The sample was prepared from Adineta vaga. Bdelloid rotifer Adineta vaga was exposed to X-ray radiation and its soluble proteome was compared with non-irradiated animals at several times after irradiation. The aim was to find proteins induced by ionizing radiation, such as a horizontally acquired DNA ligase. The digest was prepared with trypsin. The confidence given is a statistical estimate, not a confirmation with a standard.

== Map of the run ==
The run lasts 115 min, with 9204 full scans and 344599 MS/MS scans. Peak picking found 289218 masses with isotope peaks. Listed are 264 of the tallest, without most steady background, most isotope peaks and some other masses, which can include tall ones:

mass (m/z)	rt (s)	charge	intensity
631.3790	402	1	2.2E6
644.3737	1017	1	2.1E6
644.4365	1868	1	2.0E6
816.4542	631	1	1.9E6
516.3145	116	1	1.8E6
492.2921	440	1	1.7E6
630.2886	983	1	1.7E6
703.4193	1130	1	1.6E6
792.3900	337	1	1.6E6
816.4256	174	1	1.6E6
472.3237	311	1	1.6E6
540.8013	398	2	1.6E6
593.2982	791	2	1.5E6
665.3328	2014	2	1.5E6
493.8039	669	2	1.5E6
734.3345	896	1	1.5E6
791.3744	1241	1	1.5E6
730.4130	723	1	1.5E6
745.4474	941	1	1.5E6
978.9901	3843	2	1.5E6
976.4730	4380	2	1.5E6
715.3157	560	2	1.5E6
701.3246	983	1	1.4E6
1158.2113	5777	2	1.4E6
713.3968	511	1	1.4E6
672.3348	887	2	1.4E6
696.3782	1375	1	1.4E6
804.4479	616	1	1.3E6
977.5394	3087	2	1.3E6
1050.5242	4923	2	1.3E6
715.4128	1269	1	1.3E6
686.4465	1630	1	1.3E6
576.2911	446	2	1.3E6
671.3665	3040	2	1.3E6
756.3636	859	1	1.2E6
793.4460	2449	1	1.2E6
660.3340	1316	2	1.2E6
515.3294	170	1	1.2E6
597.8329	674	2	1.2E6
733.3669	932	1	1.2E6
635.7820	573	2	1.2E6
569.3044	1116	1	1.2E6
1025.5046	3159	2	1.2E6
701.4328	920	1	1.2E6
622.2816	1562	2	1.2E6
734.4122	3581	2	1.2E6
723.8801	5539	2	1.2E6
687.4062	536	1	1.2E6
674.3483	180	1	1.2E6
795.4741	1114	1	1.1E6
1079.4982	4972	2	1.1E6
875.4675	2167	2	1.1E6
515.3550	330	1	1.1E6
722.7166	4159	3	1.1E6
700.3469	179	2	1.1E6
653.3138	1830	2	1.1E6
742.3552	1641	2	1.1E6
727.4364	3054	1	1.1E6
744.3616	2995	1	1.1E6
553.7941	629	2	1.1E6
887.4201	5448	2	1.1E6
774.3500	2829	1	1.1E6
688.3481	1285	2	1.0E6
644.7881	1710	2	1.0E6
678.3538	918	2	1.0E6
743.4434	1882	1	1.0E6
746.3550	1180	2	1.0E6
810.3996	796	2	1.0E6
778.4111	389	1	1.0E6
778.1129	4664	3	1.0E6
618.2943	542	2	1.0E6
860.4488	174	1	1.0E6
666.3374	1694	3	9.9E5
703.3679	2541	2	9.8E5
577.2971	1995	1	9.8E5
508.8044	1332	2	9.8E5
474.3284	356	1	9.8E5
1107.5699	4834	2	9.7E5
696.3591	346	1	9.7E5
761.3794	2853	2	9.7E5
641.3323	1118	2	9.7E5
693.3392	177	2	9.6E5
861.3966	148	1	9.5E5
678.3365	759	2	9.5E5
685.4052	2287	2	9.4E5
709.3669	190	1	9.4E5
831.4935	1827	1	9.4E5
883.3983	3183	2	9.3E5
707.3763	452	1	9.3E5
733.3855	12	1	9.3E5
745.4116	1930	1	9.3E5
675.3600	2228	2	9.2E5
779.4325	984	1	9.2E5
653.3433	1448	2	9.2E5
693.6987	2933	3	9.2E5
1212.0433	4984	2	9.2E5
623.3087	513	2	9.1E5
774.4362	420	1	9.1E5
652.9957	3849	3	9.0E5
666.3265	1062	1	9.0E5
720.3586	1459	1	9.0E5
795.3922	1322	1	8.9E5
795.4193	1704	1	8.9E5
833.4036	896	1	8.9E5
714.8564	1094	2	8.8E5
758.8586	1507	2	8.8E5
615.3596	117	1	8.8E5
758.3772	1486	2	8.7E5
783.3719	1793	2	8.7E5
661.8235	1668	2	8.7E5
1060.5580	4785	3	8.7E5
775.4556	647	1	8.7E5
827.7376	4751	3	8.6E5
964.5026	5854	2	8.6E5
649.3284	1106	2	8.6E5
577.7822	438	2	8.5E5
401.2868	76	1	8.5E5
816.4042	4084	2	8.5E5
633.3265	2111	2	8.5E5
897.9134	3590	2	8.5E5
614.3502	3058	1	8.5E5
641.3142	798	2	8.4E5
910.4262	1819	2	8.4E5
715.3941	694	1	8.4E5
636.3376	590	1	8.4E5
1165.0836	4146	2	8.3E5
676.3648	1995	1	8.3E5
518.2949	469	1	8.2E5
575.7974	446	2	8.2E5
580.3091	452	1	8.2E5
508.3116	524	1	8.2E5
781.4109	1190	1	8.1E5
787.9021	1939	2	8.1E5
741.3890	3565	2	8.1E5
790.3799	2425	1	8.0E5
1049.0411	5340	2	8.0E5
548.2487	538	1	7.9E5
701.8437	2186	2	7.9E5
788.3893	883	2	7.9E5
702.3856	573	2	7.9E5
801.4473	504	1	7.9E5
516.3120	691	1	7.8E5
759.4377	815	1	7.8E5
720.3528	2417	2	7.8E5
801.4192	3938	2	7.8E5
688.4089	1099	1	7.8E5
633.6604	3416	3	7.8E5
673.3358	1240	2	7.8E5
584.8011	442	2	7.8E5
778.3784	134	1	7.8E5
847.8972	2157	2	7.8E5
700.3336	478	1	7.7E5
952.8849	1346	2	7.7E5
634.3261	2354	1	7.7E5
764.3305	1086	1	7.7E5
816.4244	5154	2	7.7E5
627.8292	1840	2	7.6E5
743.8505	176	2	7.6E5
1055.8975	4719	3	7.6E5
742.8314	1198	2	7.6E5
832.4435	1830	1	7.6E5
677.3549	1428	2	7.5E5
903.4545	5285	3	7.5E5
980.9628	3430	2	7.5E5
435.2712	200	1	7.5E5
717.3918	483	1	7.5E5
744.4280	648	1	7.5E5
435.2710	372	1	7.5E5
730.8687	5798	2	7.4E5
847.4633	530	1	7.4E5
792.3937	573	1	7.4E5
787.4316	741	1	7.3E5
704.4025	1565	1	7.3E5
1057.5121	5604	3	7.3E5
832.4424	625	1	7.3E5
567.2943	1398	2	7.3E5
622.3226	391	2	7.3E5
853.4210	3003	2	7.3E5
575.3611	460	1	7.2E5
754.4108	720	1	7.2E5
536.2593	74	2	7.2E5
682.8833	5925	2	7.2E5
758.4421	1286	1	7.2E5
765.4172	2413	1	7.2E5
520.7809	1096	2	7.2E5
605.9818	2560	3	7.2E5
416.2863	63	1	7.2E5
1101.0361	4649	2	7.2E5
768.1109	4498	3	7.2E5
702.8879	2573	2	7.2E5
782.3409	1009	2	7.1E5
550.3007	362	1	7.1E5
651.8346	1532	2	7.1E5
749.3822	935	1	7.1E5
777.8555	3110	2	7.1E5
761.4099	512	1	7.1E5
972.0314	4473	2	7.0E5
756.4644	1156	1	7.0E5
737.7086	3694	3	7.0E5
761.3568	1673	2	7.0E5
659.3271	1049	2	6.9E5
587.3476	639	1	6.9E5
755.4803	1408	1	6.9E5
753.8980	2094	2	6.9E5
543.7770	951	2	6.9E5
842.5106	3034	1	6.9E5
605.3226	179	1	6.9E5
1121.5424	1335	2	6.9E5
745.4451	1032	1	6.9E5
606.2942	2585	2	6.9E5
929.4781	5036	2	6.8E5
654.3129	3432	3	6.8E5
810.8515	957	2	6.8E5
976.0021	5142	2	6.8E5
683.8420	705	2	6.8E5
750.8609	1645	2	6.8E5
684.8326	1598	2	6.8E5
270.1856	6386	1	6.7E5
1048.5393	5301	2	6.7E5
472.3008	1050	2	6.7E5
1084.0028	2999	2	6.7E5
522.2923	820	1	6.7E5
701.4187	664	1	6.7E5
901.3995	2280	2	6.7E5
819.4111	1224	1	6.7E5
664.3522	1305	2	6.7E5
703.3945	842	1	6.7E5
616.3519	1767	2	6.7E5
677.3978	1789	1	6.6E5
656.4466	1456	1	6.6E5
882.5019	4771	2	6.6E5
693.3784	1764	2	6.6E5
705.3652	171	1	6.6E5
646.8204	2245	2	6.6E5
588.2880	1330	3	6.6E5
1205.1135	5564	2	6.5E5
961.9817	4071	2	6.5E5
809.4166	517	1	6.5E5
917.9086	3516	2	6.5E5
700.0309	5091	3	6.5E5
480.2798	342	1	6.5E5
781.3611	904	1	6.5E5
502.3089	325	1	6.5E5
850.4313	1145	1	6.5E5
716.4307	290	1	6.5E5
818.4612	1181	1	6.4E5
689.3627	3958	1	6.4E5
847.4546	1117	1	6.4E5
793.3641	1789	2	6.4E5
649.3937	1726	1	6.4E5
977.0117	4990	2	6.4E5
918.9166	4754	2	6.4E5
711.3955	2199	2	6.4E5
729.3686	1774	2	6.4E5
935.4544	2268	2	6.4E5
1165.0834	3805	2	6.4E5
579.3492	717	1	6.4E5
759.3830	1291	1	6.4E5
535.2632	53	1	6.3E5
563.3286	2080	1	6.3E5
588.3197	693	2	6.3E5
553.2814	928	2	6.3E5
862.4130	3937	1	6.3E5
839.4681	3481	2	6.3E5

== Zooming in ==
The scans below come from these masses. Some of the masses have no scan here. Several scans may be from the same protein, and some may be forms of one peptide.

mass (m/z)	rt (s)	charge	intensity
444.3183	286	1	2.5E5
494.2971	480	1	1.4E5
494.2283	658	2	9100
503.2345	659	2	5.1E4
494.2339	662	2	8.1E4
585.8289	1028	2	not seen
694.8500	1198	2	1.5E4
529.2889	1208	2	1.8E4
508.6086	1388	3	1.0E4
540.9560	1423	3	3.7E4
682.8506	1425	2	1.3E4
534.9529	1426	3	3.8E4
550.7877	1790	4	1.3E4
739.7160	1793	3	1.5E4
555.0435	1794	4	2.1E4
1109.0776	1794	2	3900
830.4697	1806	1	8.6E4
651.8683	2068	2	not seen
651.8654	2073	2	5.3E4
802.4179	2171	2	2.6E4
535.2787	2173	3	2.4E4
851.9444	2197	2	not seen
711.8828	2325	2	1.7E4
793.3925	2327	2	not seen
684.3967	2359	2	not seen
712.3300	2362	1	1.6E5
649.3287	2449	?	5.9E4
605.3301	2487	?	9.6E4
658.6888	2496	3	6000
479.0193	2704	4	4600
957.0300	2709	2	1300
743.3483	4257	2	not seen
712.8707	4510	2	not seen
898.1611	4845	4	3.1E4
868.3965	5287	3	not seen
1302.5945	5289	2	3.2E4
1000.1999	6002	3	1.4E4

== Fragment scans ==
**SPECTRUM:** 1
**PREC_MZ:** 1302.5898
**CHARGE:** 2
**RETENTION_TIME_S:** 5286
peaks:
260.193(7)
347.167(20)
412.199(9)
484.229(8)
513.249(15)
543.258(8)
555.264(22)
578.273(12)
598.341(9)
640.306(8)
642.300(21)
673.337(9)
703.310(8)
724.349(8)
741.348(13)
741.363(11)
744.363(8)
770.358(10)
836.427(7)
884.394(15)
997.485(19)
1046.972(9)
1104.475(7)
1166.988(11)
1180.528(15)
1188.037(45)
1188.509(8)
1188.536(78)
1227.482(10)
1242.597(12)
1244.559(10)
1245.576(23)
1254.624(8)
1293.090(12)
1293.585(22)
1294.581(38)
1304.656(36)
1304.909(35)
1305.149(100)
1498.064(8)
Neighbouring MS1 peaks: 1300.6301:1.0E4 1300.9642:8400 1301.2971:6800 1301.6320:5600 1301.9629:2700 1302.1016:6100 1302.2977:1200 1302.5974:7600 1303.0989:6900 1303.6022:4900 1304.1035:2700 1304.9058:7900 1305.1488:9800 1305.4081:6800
Assignment: DIPWKTIDMDFMNLNQSAHGDR (confidence 90%)
From: L-arabinose isomerase (VCS650_LOCUS3528, A0A813S8L2, Adineta steineri)
Assignments: y3 347.167, y4 484.229, y5 555.264, y6 642.300, y7 770.358, y8 884.394, y9 997.485, y18(2+) 1046.972, y20(2+) 1188.536, precursor-18(2+) 1293.585

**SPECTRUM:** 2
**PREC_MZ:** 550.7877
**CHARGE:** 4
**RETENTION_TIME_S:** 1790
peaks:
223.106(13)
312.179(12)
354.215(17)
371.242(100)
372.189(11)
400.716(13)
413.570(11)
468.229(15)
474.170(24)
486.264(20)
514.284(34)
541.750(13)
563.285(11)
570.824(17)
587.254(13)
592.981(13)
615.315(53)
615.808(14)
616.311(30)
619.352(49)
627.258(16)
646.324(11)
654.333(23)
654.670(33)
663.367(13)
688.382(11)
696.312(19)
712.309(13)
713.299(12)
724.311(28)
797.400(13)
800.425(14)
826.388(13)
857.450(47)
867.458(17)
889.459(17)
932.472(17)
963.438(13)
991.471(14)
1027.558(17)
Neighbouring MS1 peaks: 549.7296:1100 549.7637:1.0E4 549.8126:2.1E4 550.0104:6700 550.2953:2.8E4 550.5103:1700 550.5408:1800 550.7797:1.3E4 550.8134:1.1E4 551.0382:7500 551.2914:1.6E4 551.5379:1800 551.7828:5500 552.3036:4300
Assignment: (pyro)-QKPSC(cam)EIHPLGIGGKEDPVR (confidence 99%)
From: L-arabinose isomerase (VCS650_LOCUS3528, A0A813S8L2, Adineta steineri)
Assignments: b2-17 223.106, y3-17 354.215, y3 371.242, int(GGKE) 372.189, y7(2+) 400.716, int(PSC(cam)E) 474.170, y4 486.264, y10(2+) 514.284, y11(2+) 570.824, int(PSC(cam)EI) 587.254, y16(3+) 592.981, y5 615.315, b11(2+) 615.808, y12(2+) 619.352, y18(3+) 654.333, y18(3+) M+1 654.670, b6 713.299, int(PSC(cam)EIH) 724.311, y7 800.425, b7 826.388, y8 857.450, y17(2+) 932.472, b8 963.438, y10 1027.558

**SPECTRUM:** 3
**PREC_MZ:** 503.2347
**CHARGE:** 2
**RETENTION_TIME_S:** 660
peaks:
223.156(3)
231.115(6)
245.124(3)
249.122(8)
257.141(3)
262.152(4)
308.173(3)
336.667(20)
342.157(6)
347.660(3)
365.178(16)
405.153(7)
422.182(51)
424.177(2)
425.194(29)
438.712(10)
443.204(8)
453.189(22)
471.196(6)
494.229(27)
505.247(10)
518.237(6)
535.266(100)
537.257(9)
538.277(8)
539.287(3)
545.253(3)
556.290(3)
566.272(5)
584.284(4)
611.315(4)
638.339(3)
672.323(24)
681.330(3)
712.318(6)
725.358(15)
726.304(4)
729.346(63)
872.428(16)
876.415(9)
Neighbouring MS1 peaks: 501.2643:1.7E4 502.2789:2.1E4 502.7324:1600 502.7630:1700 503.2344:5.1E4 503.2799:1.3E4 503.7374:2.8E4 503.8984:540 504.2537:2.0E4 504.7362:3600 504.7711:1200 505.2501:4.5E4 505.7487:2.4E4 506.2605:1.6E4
Assignment: EFGHIC(cam)SR (confidence 99%)
From: L-arabinose isomerase (VCS650_LOCUS3528, A0A813S8L2, Adineta steineri)
Assignments: y2-17 245.124, a2 249.122, y2 262.152, int(GHI) 308.173, y5(2+) 336.667, int(FGH) 342.157, y6(2+) 365.178, y3-17 405.153, y3 422.182, y7(2+) 438.712, a4 443.204, b4-18 453.189, b4 471.196, precursor-18(2+) 494.229, y4-17 518.237, y4 535.266, a5 556.290, b5-18 566.272, b5 584.284, y5 672.323, y6-17 712.318, b6-18 726.304, y6 729.346, y7 876.415

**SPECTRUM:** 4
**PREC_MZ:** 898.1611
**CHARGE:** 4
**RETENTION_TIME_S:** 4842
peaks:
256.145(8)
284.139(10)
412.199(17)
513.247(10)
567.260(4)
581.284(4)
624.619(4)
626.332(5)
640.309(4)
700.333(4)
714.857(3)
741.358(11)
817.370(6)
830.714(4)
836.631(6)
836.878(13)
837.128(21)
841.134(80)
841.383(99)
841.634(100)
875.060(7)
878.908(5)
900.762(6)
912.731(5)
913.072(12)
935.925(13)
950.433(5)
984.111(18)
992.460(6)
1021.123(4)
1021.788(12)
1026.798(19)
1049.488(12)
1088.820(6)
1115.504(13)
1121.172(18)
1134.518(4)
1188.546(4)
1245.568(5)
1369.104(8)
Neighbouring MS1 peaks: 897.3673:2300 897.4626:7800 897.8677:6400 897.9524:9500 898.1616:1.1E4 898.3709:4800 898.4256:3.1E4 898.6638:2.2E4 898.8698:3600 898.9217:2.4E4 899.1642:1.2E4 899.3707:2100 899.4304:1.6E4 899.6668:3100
Assignment: no confident match

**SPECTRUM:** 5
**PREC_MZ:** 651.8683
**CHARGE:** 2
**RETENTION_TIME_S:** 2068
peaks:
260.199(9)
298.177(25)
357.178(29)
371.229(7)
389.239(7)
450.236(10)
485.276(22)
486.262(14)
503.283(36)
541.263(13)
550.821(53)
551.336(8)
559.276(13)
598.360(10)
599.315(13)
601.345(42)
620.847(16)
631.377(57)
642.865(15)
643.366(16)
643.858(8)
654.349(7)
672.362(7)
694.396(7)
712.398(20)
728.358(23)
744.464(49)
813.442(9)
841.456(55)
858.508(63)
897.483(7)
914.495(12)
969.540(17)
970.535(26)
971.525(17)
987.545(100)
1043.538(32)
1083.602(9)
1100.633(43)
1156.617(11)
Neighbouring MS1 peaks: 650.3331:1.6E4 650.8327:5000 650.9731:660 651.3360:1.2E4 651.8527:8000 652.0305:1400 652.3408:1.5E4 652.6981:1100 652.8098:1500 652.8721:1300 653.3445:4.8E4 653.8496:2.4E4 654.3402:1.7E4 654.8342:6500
Assignment: none found

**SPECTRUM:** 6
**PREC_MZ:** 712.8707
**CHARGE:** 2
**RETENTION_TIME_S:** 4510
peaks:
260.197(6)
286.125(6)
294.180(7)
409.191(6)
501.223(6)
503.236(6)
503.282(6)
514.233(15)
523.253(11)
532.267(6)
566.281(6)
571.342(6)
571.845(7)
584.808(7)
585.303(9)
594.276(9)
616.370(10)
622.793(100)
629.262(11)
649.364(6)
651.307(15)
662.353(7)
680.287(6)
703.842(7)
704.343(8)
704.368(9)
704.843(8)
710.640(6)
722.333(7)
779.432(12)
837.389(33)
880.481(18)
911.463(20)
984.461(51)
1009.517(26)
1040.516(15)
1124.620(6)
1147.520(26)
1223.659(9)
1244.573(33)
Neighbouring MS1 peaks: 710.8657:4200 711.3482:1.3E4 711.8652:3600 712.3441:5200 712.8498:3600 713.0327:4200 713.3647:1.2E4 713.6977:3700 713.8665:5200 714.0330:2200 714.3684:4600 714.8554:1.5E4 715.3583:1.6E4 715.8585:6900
Assignment: AMPLETYLNELK as its M+3 isotope (confidence 90%)
From: N-terminal kinase-like protein (EDS130_LOCUS18497, A0A813QAX9, Adineta ricciae)
Assignments: y2 260.197, y4 503.282, y5 616.370, y6 779.432, y7 880.481, y8 1009.517

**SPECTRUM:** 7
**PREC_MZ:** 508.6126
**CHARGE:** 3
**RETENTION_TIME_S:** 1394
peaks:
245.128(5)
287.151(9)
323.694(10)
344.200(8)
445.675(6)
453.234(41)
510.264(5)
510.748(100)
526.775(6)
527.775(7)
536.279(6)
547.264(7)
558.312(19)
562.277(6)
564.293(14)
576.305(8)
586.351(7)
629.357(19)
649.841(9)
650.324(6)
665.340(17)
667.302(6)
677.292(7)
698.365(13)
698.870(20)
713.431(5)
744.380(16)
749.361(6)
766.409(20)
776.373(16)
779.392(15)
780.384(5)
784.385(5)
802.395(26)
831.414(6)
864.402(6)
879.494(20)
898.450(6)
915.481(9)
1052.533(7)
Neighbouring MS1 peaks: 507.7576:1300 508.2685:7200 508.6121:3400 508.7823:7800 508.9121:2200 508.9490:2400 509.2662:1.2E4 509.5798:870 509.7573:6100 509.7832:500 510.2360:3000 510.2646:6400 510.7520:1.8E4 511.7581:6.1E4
Assignment: KPFVHLHTQFNR (confidence 99%)
From: L-arabinose isomerase (VCS650_LOCUS3528, A0A813S8L2, Adineta steineri)
Assignments: y8(2+) 526.775, y4-17 547.264, y4 564.293, y9(2+) 576.305, y10(2+) 649.841, y5 665.340, y11(2+) 698.365, y11(2+) M+1 698.870, y6-18 784.385, y6 802.395, y7-17 898.450, y7 915.481, y8 1052.533

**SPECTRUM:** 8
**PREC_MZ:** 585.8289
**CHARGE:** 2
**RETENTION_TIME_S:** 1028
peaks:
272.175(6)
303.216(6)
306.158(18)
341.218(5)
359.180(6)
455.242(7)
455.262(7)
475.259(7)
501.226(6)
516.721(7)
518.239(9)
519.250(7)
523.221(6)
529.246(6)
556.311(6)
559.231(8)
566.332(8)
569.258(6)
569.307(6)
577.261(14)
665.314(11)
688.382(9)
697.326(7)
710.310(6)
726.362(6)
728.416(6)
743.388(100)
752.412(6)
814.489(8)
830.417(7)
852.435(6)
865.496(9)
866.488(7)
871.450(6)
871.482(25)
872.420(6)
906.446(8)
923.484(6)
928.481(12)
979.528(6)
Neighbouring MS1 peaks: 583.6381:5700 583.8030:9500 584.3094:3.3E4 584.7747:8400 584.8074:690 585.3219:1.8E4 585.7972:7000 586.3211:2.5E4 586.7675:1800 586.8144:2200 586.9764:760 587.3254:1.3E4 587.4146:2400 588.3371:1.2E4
Assignment: IWKPKPDMR (confidence 98%)
From: L-arabinose isomerase (VCS650_LOCUS3528, A0A813S8L2, Adineta steineri)
Assignments: a2 272.175, y2 306.158, y4 518.239, y6-17 726.362, y6 743.388, b7 865.496, y7 871.482

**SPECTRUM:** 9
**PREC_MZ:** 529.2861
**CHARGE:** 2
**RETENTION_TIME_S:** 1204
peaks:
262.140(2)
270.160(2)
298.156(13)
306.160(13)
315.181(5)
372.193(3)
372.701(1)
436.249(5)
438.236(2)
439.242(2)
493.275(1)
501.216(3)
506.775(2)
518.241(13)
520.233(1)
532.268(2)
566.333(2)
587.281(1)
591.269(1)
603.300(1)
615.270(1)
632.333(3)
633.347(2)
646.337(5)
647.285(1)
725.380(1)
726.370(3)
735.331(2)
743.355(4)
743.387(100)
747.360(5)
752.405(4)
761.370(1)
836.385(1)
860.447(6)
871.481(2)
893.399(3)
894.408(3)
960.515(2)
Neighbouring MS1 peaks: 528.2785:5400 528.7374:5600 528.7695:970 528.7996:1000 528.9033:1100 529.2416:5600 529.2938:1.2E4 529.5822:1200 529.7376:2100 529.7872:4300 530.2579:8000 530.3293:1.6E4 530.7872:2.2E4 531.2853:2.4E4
Compared with scan 8, the neutral mass is about 113.09 Da lighter. Recurring here: scan 8's y2, y4, y6 and y7. Moved by the same mass: scan 8's b7 to 752.405 (b6 here).
Assignment: WKPKPDMR (confidence 99%)
From: L-arabinose isomerase (VCS650_LOCUS3528, A0A813S8L2, Adineta steineri)
Assignments: b2-17 298.156, y2 306.160, b2 315.181, y6(2+) 372.193, y7(2+) 436.249, int(PKPD) 438.236, y4-17 501.216, y4 518.241, y5 646.337, y6-18 725.380, y6-17 726.370, y6 743.387, b6 752.405, y7 871.481

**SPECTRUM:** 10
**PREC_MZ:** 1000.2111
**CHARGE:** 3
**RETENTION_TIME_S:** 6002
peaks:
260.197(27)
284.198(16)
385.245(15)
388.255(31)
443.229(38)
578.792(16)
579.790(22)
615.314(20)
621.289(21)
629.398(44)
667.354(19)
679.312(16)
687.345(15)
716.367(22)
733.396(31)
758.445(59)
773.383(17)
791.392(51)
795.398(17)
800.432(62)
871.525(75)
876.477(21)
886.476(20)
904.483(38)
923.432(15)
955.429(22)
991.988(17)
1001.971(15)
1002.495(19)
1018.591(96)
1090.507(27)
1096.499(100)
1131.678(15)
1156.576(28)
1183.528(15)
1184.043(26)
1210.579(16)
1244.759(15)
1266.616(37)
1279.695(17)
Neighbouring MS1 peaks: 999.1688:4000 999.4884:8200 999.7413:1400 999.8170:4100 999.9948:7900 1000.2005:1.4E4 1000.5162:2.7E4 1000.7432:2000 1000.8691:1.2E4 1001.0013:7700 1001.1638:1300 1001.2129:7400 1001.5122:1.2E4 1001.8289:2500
Assignment: LNQSPFIQNNPLVEC(cam)LLFLEQIQLK (confidence 99%)
From: N-terminal kinase-like protein (EDS130_LOCUS18497, A0A813QAX9, Adineta ricciae)
Assignments: y2 260.197, y3 388.255, b4 443.229, y5 629.398, b6 687.345, y6 758.445, b7 800.432, y7 871.525, y8 1018.591, y9 1131.678, b10 1156.576, y10 1244.759

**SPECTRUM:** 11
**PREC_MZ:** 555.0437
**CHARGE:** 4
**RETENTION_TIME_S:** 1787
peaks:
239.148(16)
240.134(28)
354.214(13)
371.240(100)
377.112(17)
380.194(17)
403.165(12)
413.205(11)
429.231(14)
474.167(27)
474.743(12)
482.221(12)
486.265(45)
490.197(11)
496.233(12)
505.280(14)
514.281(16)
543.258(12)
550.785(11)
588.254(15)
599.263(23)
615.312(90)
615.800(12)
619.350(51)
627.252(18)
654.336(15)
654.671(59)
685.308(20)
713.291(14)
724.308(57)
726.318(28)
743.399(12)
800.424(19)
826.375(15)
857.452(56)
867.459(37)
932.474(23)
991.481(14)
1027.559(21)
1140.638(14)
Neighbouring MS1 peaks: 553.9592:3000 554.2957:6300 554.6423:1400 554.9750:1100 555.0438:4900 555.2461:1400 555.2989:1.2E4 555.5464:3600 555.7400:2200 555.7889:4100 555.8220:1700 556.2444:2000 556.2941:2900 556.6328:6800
Against scan 2, this peptide measures about 17.02 Da heavier. The peaks in common include scan 2's y5, y7, y8, y10, y10(2+), y12(2+), y17(2+) and y18(3+).
Assignment: QKPSC(cam)EIHPLGIGGKEDPVR (confidence 99%)
From: L-arabinose isomerase (VCS650_LOCUS3528, A0A813S8L2, Adineta steineri)
Assignments: b2-18 239.148, b2-17 240.134, b3 354.214, y3 371.240, int(SC(cam)E) 377.112, int(EIH) 380.194, int(C(cam)EI) 403.165, y8(2+) 429.231, int(PSC(cam)E) 474.167, b8-17(2+) 482.221, y4 486.265, int(SC(cam)EI) 490.197, y10-18(2+) 505.280, y10(2+) 514.281, precursor-17(4+) 550.785, y5 615.312, b11-17(2+) 615.800, y12(2+) 619.350, y18(3+) 654.336, b6-17 713.291, int(PSC(cam)EIH) 724.308, y6 743.399, y7 800.424, b7-17 826.375, y8 857.452, y17(2+) 932.474, y10 1027.559, y11 1140.638

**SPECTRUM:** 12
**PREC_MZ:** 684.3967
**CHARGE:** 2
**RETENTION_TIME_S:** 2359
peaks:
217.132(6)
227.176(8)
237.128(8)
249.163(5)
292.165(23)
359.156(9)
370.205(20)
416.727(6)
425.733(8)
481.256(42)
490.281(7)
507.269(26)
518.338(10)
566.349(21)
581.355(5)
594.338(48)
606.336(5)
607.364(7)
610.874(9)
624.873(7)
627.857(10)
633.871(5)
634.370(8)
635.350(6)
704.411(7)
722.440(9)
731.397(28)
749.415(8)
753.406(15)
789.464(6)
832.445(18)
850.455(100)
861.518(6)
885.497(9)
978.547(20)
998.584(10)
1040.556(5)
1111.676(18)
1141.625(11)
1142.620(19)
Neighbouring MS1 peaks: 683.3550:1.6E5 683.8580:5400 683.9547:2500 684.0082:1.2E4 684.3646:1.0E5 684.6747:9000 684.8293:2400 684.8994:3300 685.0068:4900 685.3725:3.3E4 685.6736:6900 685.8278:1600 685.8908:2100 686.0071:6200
Assignment: ILYKPFVHLHT (confidence 99%)
From: L-arabinose isomerase (VCS650_LOCUS3528, A0A813S8L2, Adineta steineri)
Assignments: b2 227.176, int(YK) 292.165, y3 370.205, y7-18(2+) 416.727, y7(2+) 425.733, int(PFVH) 481.256, y4 507.269, b4 518.338, int(PFVHL) 594.338, y5 606.336, b10(2+) 624.873, y10(2+) 627.857, int(PFVHLH) 731.397, y6 753.406, y7-18 832.445, y7 850.455, b7 861.518, y8 978.547, b8 998.584, b9 1111.676, y9 1141.625

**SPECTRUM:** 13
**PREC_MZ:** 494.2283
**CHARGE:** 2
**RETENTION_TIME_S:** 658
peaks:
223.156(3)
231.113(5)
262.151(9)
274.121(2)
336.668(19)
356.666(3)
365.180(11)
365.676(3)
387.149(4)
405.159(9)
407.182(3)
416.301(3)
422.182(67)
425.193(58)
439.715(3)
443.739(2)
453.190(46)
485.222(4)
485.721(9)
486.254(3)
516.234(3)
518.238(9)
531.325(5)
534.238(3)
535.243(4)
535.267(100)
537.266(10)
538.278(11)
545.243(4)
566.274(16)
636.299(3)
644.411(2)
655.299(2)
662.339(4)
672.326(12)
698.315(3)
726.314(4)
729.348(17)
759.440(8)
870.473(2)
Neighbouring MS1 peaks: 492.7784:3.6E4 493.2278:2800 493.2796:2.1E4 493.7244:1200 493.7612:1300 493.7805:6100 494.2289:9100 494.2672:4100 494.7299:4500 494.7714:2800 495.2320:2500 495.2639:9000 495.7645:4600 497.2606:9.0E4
Compared with scan 3, this peptide measures about 18.01 Da lighter. Recurring here: that scan's y2, y3, y4, y5, y5(2+), y6 and y6(2+). Moved by the same mass: scan 3's b4 to 453.190, b5 to 566.274.
Assignment: (pyro)-EFGHIC(cam)SR (confidence 70%)
From: L-arabinose isomerase (VCS650_LOCUS3528, A0A813S8L2, Adineta steineri), if the peptide is right
Assignments: a2 231.113, y2 262.151, int(IC(cam)) 274.121, y5(2+) 336.668, y6-17(2+) 356.666, y6(2+) 365.180, y3-17 405.159, y3 422.182, a4 425.193, b4 453.190, precursor-18(2+) 485.222, precursor-17(2+) 485.721, y4-17 518.238, y4 535.267, a5 538.278, b5 566.274, y5-17 655.299, y5 672.326, a6 698.315, b6 726.314, y6 729.348

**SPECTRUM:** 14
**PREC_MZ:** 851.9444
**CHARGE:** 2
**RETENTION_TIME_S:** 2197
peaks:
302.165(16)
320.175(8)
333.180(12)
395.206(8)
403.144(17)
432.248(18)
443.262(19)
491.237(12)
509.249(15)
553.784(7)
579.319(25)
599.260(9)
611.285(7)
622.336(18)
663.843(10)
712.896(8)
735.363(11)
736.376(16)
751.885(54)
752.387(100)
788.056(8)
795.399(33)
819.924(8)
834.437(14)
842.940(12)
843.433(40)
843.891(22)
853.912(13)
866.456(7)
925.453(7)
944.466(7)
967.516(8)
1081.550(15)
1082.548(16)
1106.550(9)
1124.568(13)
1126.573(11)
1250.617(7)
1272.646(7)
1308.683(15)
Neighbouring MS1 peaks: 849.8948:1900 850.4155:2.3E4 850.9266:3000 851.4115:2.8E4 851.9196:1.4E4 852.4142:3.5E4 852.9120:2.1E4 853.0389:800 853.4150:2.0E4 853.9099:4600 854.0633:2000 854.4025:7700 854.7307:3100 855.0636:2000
Assignment: LSHGNINTSTVFVDAK (confidence 99%)
From: N-terminal kinase-like protein (EDS130_LOCUS18497, A0A813QAX9, Adineta ricciae)
Assignments: b3-18 320.175, y3 333.180, b4 395.206, y4 432.248, b5-18 491.237, b5 509.249, b11-18(2+) 553.784, y5 579.319, b6 622.336, b7 736.376, y14(2+) 751.885, y15(2+) 795.399, precursor-18(2+) 842.940, precursor-17(2+) 843.433, y8 866.456, y9 967.516, y10 1081.550, y10 M+1 1082.548, b11-18 1106.550, b11 1124.568, y12 1308.683

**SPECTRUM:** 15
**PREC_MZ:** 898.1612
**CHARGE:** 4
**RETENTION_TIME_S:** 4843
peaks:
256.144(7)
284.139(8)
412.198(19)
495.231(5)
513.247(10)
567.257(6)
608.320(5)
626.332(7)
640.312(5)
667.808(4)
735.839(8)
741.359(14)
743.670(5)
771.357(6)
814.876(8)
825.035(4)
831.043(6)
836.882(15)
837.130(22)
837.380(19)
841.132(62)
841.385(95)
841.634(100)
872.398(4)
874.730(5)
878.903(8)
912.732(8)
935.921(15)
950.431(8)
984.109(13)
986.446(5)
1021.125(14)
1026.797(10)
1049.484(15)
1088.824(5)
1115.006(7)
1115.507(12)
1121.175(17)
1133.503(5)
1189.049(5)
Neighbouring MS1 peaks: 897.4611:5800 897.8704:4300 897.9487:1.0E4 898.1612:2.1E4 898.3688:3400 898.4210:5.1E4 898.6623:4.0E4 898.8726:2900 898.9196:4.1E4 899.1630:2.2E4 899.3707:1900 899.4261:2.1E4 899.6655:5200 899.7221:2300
Assignment: none found

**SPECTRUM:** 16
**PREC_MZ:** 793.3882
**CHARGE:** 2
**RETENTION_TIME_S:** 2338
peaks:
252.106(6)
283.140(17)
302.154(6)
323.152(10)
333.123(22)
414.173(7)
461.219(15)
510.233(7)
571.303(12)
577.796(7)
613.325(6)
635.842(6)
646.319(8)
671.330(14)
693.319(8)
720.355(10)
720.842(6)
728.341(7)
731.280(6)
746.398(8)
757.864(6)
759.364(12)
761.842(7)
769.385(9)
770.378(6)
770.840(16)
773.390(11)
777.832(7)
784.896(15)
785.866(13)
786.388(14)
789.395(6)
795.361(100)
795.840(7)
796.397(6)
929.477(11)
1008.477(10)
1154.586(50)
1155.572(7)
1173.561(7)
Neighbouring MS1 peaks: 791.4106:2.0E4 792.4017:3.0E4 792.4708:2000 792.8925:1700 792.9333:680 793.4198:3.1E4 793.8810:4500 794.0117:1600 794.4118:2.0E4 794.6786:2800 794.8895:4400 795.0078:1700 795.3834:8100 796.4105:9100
Assignment: unknown

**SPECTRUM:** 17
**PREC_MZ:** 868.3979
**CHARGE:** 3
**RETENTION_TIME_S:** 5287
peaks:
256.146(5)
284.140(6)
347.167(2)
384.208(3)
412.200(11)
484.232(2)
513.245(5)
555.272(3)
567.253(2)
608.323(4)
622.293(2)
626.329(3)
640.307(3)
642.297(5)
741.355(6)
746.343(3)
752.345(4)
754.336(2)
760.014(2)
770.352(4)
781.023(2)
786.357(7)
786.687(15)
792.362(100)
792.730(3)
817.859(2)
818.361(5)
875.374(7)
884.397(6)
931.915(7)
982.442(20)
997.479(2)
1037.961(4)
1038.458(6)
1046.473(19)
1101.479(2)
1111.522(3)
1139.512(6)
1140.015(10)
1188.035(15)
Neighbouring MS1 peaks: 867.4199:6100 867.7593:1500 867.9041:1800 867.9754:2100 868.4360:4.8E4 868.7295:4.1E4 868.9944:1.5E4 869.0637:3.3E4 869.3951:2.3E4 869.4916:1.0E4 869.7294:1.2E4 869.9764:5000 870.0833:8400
Assignment: none found

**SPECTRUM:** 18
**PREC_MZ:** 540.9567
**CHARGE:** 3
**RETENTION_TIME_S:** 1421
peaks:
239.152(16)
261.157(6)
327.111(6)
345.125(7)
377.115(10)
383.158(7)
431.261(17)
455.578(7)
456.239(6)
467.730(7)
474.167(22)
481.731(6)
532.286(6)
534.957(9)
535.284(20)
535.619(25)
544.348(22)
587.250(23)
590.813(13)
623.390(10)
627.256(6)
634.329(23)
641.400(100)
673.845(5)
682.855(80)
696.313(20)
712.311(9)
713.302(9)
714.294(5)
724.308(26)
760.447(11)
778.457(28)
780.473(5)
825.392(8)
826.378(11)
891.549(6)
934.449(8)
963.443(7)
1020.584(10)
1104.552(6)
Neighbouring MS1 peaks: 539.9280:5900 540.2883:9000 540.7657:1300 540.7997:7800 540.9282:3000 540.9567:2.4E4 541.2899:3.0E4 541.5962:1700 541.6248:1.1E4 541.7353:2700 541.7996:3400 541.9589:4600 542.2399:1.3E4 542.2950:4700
Relative to scan 11, the neutral mass is about 596.30 Da lighter. Moved by the same mass, divided by the ion's charge: that scan's y8 to 261.157 (y3 here), y10 to 431.261 (y5 here), y11 to 544.348 (y6 here), y17(2+) to 634.329 (y12(2+) here).
Assignment: QKPSC(cam)EIHPLGIGGK (confidence 99%)
From: L-arabinose isomerase (VCS650_LOCUS3528, A0A813S8L2, Adineta steineri)
Assignments: b2-18 239.152, y3 261.157, int(PSC(cam)-18) 327.111, int(PSC(cam)) 345.125, int(SC(cam)E) 377.115, y5 431.261, int(PSC(cam)E) 474.167, b8-18(2+) 481.731, precursor-18(3+) 534.957, precursor-17(3+) 535.284, precursor-17(3+) M+1 535.619, y6 544.348, int(PSC(cam)EI) 587.250, y11(2+) 590.813, y12(2+) 634.329, y7 641.400, y13-18(2+) 673.845, y13(2+) 682.855, b6-18 712.311, b6-17 713.302, int(PSC(cam)EIH) 724.308, y8 778.457, b7-18 825.392, b7-17 826.378, y9 891.549, b8-17 963.443, y10 1020.584

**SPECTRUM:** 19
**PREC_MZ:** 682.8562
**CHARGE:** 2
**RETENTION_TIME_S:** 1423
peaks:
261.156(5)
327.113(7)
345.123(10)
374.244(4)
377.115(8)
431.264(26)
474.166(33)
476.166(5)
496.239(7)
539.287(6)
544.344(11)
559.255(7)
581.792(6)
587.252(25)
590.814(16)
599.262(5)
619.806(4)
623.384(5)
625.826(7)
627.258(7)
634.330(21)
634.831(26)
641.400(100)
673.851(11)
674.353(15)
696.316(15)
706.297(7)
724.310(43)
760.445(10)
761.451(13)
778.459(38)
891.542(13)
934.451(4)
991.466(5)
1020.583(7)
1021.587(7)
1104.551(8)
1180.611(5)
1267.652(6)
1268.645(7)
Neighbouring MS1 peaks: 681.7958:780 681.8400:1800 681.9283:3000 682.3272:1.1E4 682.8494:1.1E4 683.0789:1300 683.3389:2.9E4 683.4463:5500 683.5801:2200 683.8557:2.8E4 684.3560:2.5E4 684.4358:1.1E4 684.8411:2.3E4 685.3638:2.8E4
Relative to scan 18, the neutral mass is about 256.15 Da lighter. Shared peaks include that scan's y5, y6, y7, y8, y9, y10, y11(2+) and y12(2+).
Assignment: PSC(cam)EIHPLGIGGK (confidence 99%)
From: L-arabinose isomerase (VCS650_LOCUS3528, A0A813S8L2, Adineta steineri)
Assignments: y3 261.156, b3-18 327.113, b3 345.123, y4 374.244, int(SC(cam)E) 377.115, y5 431.264, b4 474.166, b9(2+) 496.239, y6 544.344, a5 559.255, b5 587.252, y11(2+) 590.814, y12(2+) 634.330, y12(2+) M+1 634.831, y7 641.400, precursor-18(2+) 673.851, precursor-17(2+) 674.353, a6 696.316, b6-18 706.297, b6 724.310, y8 778.459, y9 891.542, b8 934.451, b9 991.466, y10 1020.583, y10 M+1 1021.587, b10 1104.551, y11 1180.611, y12 1267.652, y12 M+1 1268.645

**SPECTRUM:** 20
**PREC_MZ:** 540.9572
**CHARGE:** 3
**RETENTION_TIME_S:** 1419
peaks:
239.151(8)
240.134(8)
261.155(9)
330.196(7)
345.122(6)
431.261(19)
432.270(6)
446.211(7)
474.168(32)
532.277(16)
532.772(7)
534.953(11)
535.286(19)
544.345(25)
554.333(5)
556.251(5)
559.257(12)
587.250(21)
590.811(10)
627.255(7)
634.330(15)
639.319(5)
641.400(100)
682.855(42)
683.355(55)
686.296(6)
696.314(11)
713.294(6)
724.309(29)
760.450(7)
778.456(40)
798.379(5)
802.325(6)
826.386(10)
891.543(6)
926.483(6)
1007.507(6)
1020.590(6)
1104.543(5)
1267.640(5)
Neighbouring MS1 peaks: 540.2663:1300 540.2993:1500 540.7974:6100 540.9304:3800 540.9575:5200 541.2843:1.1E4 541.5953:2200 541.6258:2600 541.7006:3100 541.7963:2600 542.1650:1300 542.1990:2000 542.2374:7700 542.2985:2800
Same precursor as scan 18 and at about the same time. Recurring here: scan 18's y6, y7, y8, y9, y10, y11(2+), y12(2+) and y13(2+).
Assignment: QKPSC(cam)EIHPLGIGGK (confidence 99%)
From: L-arabinose isomerase (VCS650_LOCUS3528, A0A813S8L2, Adineta steineri)
Assignments: b2-18 239.151, b2-17 240.134, y3 261.155, int(PSC(cam)) 345.122, y5 431.261, int(PSC(cam)E) 474.168, precursor-18(3+) 534.953, precursor-17(3+) 535.286, y6 544.345, int(PSC(cam)EI) 587.250, y11(2+) 590.811, y12(2+) 634.330, y7 641.400, y13(2+) 682.855, y13(2+) M+1 683.355, b6-17 713.294, int(PSC(cam)EIH) 724.309, y8 778.456, b7-17 826.386, y9 891.543, y10 1020.590, y12 1267.640

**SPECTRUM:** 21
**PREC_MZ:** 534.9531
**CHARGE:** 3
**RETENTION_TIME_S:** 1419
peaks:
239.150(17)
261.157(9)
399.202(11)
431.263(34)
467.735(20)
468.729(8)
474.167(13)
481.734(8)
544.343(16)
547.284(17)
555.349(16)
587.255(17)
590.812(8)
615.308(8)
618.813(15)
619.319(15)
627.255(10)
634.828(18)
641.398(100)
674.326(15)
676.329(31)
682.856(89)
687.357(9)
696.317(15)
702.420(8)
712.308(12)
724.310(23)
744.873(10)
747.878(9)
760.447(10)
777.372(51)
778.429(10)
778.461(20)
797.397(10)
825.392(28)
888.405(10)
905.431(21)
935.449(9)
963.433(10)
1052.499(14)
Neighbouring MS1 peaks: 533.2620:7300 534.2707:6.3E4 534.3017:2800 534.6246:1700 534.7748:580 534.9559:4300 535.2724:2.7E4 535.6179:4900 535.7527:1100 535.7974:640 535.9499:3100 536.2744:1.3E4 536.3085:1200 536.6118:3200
Assignment: QKPS(-h2o)C(cam)EIHPLGIGGK (confidence 25%)
From: L-arabinose isomerase (VCS650_LOCUS3528, A0A813S8L2, Adineta steineri), if the peptide is right
Assignments: b2-18 239.150, y3 261.157, y5 431.263, b8(2+) 481.734, y6 544.343, y11(2+) 590.812, b11(2+) 615.308, y7 641.398, b6 712.308, y8 778.461, a7 797.397, b7 825.392

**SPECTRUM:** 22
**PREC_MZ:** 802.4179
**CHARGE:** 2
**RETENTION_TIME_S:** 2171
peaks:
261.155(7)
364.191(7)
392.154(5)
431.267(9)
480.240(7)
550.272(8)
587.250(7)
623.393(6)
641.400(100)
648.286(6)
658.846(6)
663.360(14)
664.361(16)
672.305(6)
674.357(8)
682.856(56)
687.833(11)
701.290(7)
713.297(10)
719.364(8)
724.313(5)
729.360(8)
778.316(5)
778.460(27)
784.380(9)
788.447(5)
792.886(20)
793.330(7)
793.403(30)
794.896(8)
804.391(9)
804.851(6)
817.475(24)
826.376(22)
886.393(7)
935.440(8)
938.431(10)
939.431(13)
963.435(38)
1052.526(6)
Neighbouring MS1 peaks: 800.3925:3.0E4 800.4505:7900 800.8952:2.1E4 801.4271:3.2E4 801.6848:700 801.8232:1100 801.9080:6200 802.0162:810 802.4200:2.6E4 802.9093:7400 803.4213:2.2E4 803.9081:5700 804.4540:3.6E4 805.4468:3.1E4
Relative to scan 18, the neutral mass is about 17.03 Da lighter. The peaks in common include scan 18's y3, y5, y7, y8 and y13(2+).
Assignment: (pyro)-QKPSC(cam)EIHPLGIGGK (confidence 99%)
From: L-arabinose isomerase (VCS650_LOCUS3528, A0A813S8L2, Adineta steineri)
Assignments: y3 261.155, y5 431.267, int(PSC(cam)EI) 587.250, y7 641.400, y13(2+) 682.856, b6 713.297, int(PSC(cam)EIH) 724.313, b14(2+) 729.360, y8 778.460, precursor-18(2+) 793.403, b7 826.376, a8 935.440, b8 963.435

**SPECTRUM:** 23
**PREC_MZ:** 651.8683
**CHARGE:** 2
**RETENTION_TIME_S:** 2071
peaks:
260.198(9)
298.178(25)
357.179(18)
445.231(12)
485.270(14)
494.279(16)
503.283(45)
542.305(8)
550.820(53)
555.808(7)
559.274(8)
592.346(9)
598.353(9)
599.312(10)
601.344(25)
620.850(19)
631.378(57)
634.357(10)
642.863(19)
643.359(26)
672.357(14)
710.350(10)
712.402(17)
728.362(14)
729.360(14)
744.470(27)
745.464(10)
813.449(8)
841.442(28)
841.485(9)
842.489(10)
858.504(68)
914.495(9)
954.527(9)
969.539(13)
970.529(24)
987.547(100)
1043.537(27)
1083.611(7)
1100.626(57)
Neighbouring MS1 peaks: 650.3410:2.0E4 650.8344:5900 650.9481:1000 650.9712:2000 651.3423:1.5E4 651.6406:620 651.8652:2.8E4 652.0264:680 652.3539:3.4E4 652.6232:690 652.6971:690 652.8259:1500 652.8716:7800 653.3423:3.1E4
Assignment: unknown

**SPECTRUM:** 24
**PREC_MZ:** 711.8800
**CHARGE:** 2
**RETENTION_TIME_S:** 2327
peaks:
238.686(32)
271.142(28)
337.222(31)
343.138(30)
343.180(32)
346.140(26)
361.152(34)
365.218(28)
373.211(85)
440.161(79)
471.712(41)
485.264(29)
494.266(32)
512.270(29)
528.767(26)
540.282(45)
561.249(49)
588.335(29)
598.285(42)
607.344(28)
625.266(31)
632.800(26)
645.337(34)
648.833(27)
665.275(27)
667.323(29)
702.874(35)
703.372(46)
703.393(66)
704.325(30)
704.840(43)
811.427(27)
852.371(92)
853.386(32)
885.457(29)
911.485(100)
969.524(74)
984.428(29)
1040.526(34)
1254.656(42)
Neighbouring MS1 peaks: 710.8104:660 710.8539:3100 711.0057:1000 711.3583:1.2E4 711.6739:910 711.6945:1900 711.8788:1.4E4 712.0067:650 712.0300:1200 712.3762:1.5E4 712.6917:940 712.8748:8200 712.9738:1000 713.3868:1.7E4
Assignment: unidentified

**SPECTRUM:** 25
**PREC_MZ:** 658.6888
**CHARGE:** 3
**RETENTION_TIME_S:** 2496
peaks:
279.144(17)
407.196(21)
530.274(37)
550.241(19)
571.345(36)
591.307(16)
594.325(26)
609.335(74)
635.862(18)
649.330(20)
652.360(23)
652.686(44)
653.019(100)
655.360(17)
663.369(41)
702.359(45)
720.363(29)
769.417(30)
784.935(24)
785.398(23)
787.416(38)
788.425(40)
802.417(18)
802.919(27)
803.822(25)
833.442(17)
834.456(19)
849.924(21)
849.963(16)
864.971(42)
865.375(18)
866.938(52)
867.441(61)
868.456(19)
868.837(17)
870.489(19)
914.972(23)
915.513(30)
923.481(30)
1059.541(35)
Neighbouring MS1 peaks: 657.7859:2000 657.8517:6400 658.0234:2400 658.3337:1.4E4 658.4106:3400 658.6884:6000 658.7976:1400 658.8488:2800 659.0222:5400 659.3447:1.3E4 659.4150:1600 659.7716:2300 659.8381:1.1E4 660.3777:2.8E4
Assignment: KLETVSEKPELAIEMEK (confidence 99%)
From: N-terminal kinase-like protein (EDS130_LOCUS18497, A0A813QAX9, Adineta ricciae)
Assignments: y3 407.196, y9(2+) 530.274, b5 571.345, y10(2+) 594.325, y5 649.330, precursor-18(3+) 652.686, precursor-17(3+) 653.019, b12(2+) 663.369, y12(2+) 702.359, y6 720.363, b7-18 769.417, b7 787.416, y14(2+) 802.417, y14(2+) M+1 802.919, y7 833.442, b15(2+) 849.963, y15(2+) 866.938, y15(2+) M+1 867.441, y16-17(2+) 914.972, b8 915.513, y16(2+) 923.481, y9 1059.541

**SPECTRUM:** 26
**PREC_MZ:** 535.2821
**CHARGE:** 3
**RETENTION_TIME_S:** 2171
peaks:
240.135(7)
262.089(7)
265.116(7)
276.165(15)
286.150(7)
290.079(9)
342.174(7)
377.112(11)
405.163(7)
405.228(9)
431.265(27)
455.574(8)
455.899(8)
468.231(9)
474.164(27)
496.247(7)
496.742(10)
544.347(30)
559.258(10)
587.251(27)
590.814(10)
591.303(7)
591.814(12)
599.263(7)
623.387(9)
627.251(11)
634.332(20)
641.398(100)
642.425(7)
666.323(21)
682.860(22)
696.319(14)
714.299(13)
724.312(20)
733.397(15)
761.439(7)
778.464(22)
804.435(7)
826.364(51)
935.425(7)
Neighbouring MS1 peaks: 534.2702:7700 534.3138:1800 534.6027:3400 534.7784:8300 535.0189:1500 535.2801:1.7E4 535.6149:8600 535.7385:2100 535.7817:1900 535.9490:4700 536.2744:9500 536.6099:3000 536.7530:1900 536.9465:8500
Same neutral mass as scan 22, at another charge and at about the same time. Recurring here: scan 22's y5, y7, y8 and y13(2+).
Assignment: (pyro)-QKPSC(cam)EIHPLGIGGK (confidence 99%)
From: L-arabinose isomerase (VCS650_LOCUS3528, A0A813S8L2, Adineta steineri)
Assignments: b2 240.135, int(SC(cam)E) 377.112, int(HPLG) 405.228, y5 431.265, y13(3+) 455.574, y6 544.347, int(PSC(cam)EI) 587.251, y11(2+) 590.814, y12(2+) 634.332, y7 641.398, y13(2+) 682.860, int(PSC(cam)EIH) 724.312, y8-17 761.439, y8 778.464

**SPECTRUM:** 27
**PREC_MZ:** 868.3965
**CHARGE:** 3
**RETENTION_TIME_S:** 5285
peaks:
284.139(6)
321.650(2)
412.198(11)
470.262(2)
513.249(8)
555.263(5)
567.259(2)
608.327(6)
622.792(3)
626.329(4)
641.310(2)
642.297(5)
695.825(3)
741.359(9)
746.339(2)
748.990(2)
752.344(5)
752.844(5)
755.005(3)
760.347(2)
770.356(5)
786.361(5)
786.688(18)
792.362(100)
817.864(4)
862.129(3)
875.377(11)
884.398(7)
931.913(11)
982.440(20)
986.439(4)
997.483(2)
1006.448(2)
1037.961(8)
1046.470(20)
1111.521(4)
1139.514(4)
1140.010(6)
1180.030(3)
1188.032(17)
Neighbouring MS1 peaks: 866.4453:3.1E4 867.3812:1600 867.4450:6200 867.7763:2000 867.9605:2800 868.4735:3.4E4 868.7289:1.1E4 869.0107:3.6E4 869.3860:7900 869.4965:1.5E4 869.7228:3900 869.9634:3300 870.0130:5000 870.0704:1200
Assignment: no peptide assigned

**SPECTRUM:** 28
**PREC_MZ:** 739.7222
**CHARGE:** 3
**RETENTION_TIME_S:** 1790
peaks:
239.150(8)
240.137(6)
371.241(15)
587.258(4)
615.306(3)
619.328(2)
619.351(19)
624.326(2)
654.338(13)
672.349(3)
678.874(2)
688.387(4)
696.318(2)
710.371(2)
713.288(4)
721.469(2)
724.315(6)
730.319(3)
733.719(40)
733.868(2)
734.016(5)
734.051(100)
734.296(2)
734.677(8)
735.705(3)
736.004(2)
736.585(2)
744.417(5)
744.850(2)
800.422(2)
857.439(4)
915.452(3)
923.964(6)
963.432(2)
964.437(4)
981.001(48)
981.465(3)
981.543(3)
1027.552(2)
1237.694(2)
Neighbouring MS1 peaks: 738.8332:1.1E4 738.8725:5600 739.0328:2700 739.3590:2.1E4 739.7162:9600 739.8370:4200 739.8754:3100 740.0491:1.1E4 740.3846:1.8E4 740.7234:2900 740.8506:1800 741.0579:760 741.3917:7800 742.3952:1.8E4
The same neutral mass as scan 11, in a different charge state and at about the same time. Recurring here: scan 11's y3, y5, y7, y8, y10, y12(2+) and y18(3+).
Assignment: QKPSC(cam)EIHPLGIGGKEDPVR (confidence 90%)
From: L-arabinose isomerase (VCS650_LOCUS3528, A0A813S8L2, Adineta steineri)
Assignments: b2-18 239.150, b2-17 240.137, y3 371.241, y5 615.306, y12(2+) 619.351, b11(2+) 624.326, y18(3+) 654.338, b12-17(2+) 672.349, y13-18(2+) 678.874, b6-17 713.288, b6 730.319, precursor-18(3+) 733.719, precursor-17(3+) 734.051, y14(2+) 744.417, y7 800.422, y8 857.439, b17-17(2+) 915.452, b17(2+) 923.964, b8-17 963.432, y18(2+) 981.001, y10 1027.552, y12 1237.694

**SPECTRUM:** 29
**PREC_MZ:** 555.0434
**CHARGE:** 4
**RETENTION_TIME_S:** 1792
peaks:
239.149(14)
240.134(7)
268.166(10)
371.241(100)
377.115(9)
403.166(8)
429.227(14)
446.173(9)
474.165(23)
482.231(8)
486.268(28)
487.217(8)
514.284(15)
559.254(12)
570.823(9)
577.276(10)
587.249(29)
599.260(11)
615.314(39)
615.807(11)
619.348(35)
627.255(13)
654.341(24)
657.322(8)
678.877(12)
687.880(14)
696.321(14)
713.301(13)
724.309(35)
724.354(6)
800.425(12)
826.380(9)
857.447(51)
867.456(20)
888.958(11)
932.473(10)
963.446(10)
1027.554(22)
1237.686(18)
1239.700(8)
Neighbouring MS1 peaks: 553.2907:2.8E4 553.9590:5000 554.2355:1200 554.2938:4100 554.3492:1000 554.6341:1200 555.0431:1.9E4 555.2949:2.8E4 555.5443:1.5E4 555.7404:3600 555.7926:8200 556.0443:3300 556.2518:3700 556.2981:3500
The same neutral mass as scan 28, in a different charge state and at about the same time. Recurring here: that scan's y3, y5, y7, y8, y10, y12, y12(2+) and y18(3+).
Assignment: QKPSC(cam)EIHPLGIGGKEDPVR (confidence 99%)
From: L-arabinose isomerase (VCS650_LOCUS3528, A0A813S8L2, Adineta steineri)
Assignments: b2-18 239.149, b2-17 240.134, int(PLG) 268.166, y3 371.241, int(SC(cam)E) 377.115, int(C(cam)EI) 403.166, y8(2+) 429.227, int(PSC(cam)E) 474.165, y4 486.268, y10(2+) 514.284, y11(2+) 570.823, int(PSC(cam)EI) 587.249, y5 615.314, b11-17(2+) 615.807, y12(2+) 619.348, y18(3+) 654.341, y13-18(2+) 678.877, y13(2+) 687.880, b6-17 713.301, int(PSC(cam)EIH) 724.309, y7 800.425, b7-17 826.380, y8 857.447, y16(2+) 888.958, y17(2+) 932.473, b8-17 963.446, y10 1027.554, y12 1237.686

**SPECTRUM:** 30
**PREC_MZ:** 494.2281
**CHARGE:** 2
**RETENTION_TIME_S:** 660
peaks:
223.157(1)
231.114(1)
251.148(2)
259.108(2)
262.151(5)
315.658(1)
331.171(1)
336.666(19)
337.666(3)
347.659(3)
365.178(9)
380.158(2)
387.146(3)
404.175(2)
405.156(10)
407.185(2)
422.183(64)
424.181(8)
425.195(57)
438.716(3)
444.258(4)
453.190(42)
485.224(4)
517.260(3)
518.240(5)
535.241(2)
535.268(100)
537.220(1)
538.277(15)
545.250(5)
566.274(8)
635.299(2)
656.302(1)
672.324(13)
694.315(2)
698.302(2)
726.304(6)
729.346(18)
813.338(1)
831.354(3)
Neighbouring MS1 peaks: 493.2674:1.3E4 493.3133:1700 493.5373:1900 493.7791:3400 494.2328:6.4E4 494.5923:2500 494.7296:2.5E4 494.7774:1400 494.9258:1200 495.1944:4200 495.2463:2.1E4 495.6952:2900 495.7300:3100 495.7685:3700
Relative to scan 3, this peptide measures about 18.01 Da lighter. The peaks in common include that scan's y2, y3, y4, y5, y5(2+), y6, y6(2+) and y7(2+). Moved by the same mass: that scan's b4 to 453.190, b5 to 566.274.
Assignment: (pyro)-EFGHIC(cam)SR (confidence 85%)
From: L-arabinose isomerase (VCS650_LOCUS3528, A0A813S8L2, Adineta steineri)
Assignments: a2 231.114, b2 259.108, y2 262.151, y5(2+) 336.666, y6(2+) 365.178, y3-18 404.175, y3-17 405.156, y3 422.183, a4 425.195, y7(2+) 438.716, b4 453.190, precursor-18(2+) 485.224, y4-18 517.260, y4-17 518.240, y4 535.268, a5 538.277, b5 566.274, y5 672.324, b6 726.304, y6 729.346, b7 813.338

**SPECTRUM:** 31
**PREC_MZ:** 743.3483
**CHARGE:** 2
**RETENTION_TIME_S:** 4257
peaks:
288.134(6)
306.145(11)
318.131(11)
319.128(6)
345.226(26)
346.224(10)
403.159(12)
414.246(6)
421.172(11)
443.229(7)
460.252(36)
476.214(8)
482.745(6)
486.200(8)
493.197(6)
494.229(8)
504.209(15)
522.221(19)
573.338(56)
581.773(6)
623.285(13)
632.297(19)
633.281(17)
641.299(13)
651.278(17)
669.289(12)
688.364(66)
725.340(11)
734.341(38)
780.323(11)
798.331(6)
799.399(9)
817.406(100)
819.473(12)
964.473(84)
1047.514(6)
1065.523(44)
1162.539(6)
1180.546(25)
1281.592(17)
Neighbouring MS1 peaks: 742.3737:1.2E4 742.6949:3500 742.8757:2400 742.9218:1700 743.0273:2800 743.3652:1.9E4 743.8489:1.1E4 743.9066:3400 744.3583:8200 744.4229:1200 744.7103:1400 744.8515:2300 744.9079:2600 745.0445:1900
Assignment: GFTDTFEDLDGLR (confidence 99%)
From: L-arabinose isomerase (VCS650_LOCUS3528, A0A813S8L2, Adineta steineri)
Assignments: b3-18 288.134, b3 306.145, int(TDT) 318.131, y3 345.226, b4-18 403.159, b4 421.172, y4-17 443.229, y4 460.252, y8(2+) 482.745, int(DTFE) 493.197, a5 494.229, b5-18 504.209, b5 522.221, y5 573.338, y10-18(2+) 581.773, y11-18(2+) 632.297, y11(2+) 641.299, b6-18 651.278, b6 669.289, y6 688.364, precursor-18(2+) 734.341, b7-18 780.323, b7 798.331, y7-18 799.399, y7 817.406, y8 964.473, y9-18 1047.514, y9 1065.523, y10-18 1162.539, y10 1180.546, y11 1281.592

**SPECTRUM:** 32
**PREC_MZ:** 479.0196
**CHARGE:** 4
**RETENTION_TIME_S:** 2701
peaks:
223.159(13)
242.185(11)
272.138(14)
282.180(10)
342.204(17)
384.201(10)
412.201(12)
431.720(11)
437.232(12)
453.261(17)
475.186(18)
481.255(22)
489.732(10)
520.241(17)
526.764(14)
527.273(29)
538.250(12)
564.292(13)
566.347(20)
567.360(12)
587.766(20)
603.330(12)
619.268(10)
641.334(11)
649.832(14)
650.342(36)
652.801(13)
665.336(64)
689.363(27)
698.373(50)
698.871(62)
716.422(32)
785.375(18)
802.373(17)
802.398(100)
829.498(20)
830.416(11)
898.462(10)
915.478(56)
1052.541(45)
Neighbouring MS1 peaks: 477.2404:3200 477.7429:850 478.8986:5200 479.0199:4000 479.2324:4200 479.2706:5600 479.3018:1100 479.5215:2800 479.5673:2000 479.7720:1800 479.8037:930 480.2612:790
Against scan 7, the neutral mass is about 389.23 Da heavier. Recurring here: that scan's y4, y5, y6, y7, y8, y8(2+), y10(2+) and y11(2+).
Assignment: ILYKPFVHLHTQFNR (confidence 99%)
From: L-arabinose isomerase (VCS650_LOCUS3528, A0A813S8L2, Adineta steineri)
Assignments: y2-17 272.138, int(FVH) 384.201, int(PFVH) 481.255, y8(2+) 526.764, y4 564.292, y10-17(2+) 641.334, y10(2+) 649.832, y5 665.336, y11-18(2+) 689.363, y11(2+) 698.373, y11(2+) M+1 698.871, y6-17 785.375, y6 802.398, y7-17 898.462, y7 915.478, y8 1052.541

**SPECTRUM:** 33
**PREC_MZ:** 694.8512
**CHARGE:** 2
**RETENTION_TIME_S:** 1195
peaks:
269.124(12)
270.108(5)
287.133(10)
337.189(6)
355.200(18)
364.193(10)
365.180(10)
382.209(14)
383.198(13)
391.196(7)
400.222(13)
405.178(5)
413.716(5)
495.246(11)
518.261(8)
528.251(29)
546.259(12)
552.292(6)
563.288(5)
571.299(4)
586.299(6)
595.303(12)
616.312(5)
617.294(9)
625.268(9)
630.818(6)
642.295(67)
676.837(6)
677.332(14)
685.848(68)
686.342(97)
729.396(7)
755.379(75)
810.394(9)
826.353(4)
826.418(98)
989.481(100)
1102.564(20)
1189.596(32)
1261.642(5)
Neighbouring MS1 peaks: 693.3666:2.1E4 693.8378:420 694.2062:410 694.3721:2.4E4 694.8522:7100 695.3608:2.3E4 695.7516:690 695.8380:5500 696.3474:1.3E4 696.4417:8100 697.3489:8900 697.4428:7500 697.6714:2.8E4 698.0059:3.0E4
Assignment: QASIYALNHSER (confidence 99%)
From: a variant or close relative of N-terminal kinase-like protein (EDS130_LOCUS18497, A0A813QAX9, Adineta ricciae)
Assignments: b3-18 269.124, b3-17 270.108, b3 287.133, b4-18 382.209, b4-17 383.198, y3 391.196, b4 400.222, y7(2+) 413.716, y8(2+) 495.246, y4 528.251, b5-17 546.259, b5 563.288, y10-18(2+) 586.299, y10(2+) 595.303, b6-18 616.312, b6-17 617.294, y5-17 625.268, y11(2+) 630.818, y5 642.295, precursor-18(2+) 685.848, precursor-17(2+) 686.342, b7-18 729.396, y6 755.379, y7 826.418, y8 989.481, y9 1102.564, y10 1189.596

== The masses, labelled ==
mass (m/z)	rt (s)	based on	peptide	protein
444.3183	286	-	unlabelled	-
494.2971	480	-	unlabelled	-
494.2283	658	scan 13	(pyro)-EFGHIC(cam)SR (uncertain)	L-arabinose isomerase (A0A813S8L2), if the peptide is right
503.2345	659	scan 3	EFGHIC(cam)SR	L-arabinose isomerase (A0A813S8L2)
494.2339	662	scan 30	(pyro)-EFGHIC(cam)SR	L-arabinose isomerase (A0A813S8L2)
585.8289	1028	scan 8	IWKPKPDMR	L-arabinose isomerase (A0A813S8L2)
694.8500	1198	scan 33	QASIYALNHSER	a variant or close relative of N-terminal kinase-like protein (A0A813QAX9)
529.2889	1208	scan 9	WKPKPDMR	L-arabinose isomerase (A0A813S8L2)
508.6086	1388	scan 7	KPFVHLHTQFNR	L-arabinose isomerase (A0A813S8L2)
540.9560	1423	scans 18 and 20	QKPSC(cam)EIHPLGIGGK	L-arabinose isomerase (A0A813S8L2)
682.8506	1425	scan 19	PSC(cam)EIHPLGIGGK	L-arabinose isomerase (A0A813S8L2)
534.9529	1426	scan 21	QKPS(-h2o)C(cam)EIHPLGIGGK (only a guess)	L-arabinose isomerase (A0A813S8L2), if the peptide is right
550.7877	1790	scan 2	(pyro)-QKPSC(cam)EIHPLGIGGKEDPVR	L-arabinose isomerase (A0A813S8L2)
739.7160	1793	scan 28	QKPSC(cam)EIHPLGIGGKEDPVR	L-arabinose isomerase (A0A813S8L2)
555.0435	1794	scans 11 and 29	QKPSC(cam)EIHPLGIGGKEDPVR	L-arabinose isomerase (A0A813S8L2)
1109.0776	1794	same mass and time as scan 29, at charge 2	QKPSC(cam)EIHPLGIGGKEDPVR	L-arabinose isomerase (A0A813S8L2)
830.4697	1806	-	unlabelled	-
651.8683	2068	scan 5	unlabelled	-
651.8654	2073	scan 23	unlabelled	-
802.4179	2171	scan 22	(pyro)-QKPSC(cam)EIHPLGIGGK	L-arabinose isomerase (A0A813S8L2)
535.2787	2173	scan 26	(pyro)-QKPSC(cam)EIHPLGIGGK	L-arabinose isomerase (A0A813S8L2)
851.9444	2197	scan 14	LSHGNINTSTVFVDAK	N-terminal kinase-like protein (A0A813QAX9)
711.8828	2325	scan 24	unlabelled	-
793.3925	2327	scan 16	unlabelled	-
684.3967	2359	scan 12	ILYKPFVHLHT	L-arabinose isomerase (A0A813S8L2)
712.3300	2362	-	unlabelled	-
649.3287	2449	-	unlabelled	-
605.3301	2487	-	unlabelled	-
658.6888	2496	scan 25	KLETVSEKPELAIEMEK	N-terminal kinase-like protein (A0A813QAX9)
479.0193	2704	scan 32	ILYKPFVHLHTQFNR	L-arabinose isomerase (A0A813S8L2)
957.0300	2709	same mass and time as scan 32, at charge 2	ILYKPFVHLHTQFNR	L-arabinose isomerase (A0A813S8L2)
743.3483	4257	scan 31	GFTDTFEDLDGLR	L-arabinose isomerase (A0A813S8L2)
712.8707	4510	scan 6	AMPLETYLNELK as its M+3 isotope	N-terminal kinase-like protein (A0A813QAX9)
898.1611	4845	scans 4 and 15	unlabelled	-
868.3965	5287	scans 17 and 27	unlabelled	-
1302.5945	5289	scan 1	DIPWKTIDMDFMNLNQSAHGDR	L-arabinose isomerase (A0A813S8L2)
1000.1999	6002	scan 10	LNQSPFIQNNPLVEC(cam)LLFLEQIQLK	N-terminal kinase-like protein (A0A813QAX9)

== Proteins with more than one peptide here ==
- Scans 1, 2, 3, 7, 8, 9, 11, 12, 18, 19, 20, 22, 26, 28, 29, 30, 31 and 32: 11 peptides of L-arabinose isomerase (VCS650_LOCUS3528, A0A813S8L2, Adineta steineri). These scans cover residues 97-141, 274-286, 364-383 and 430-438 of its 504 residues. Scans 13 and 21 may belong here too.
- Scans 6, 10, 14, 25 and 33: 5 peptides of N-terminal kinase-like protein (EDS130_LOCUS18497, A0A813QAX9, Adineta ricciae) or of its close relatives.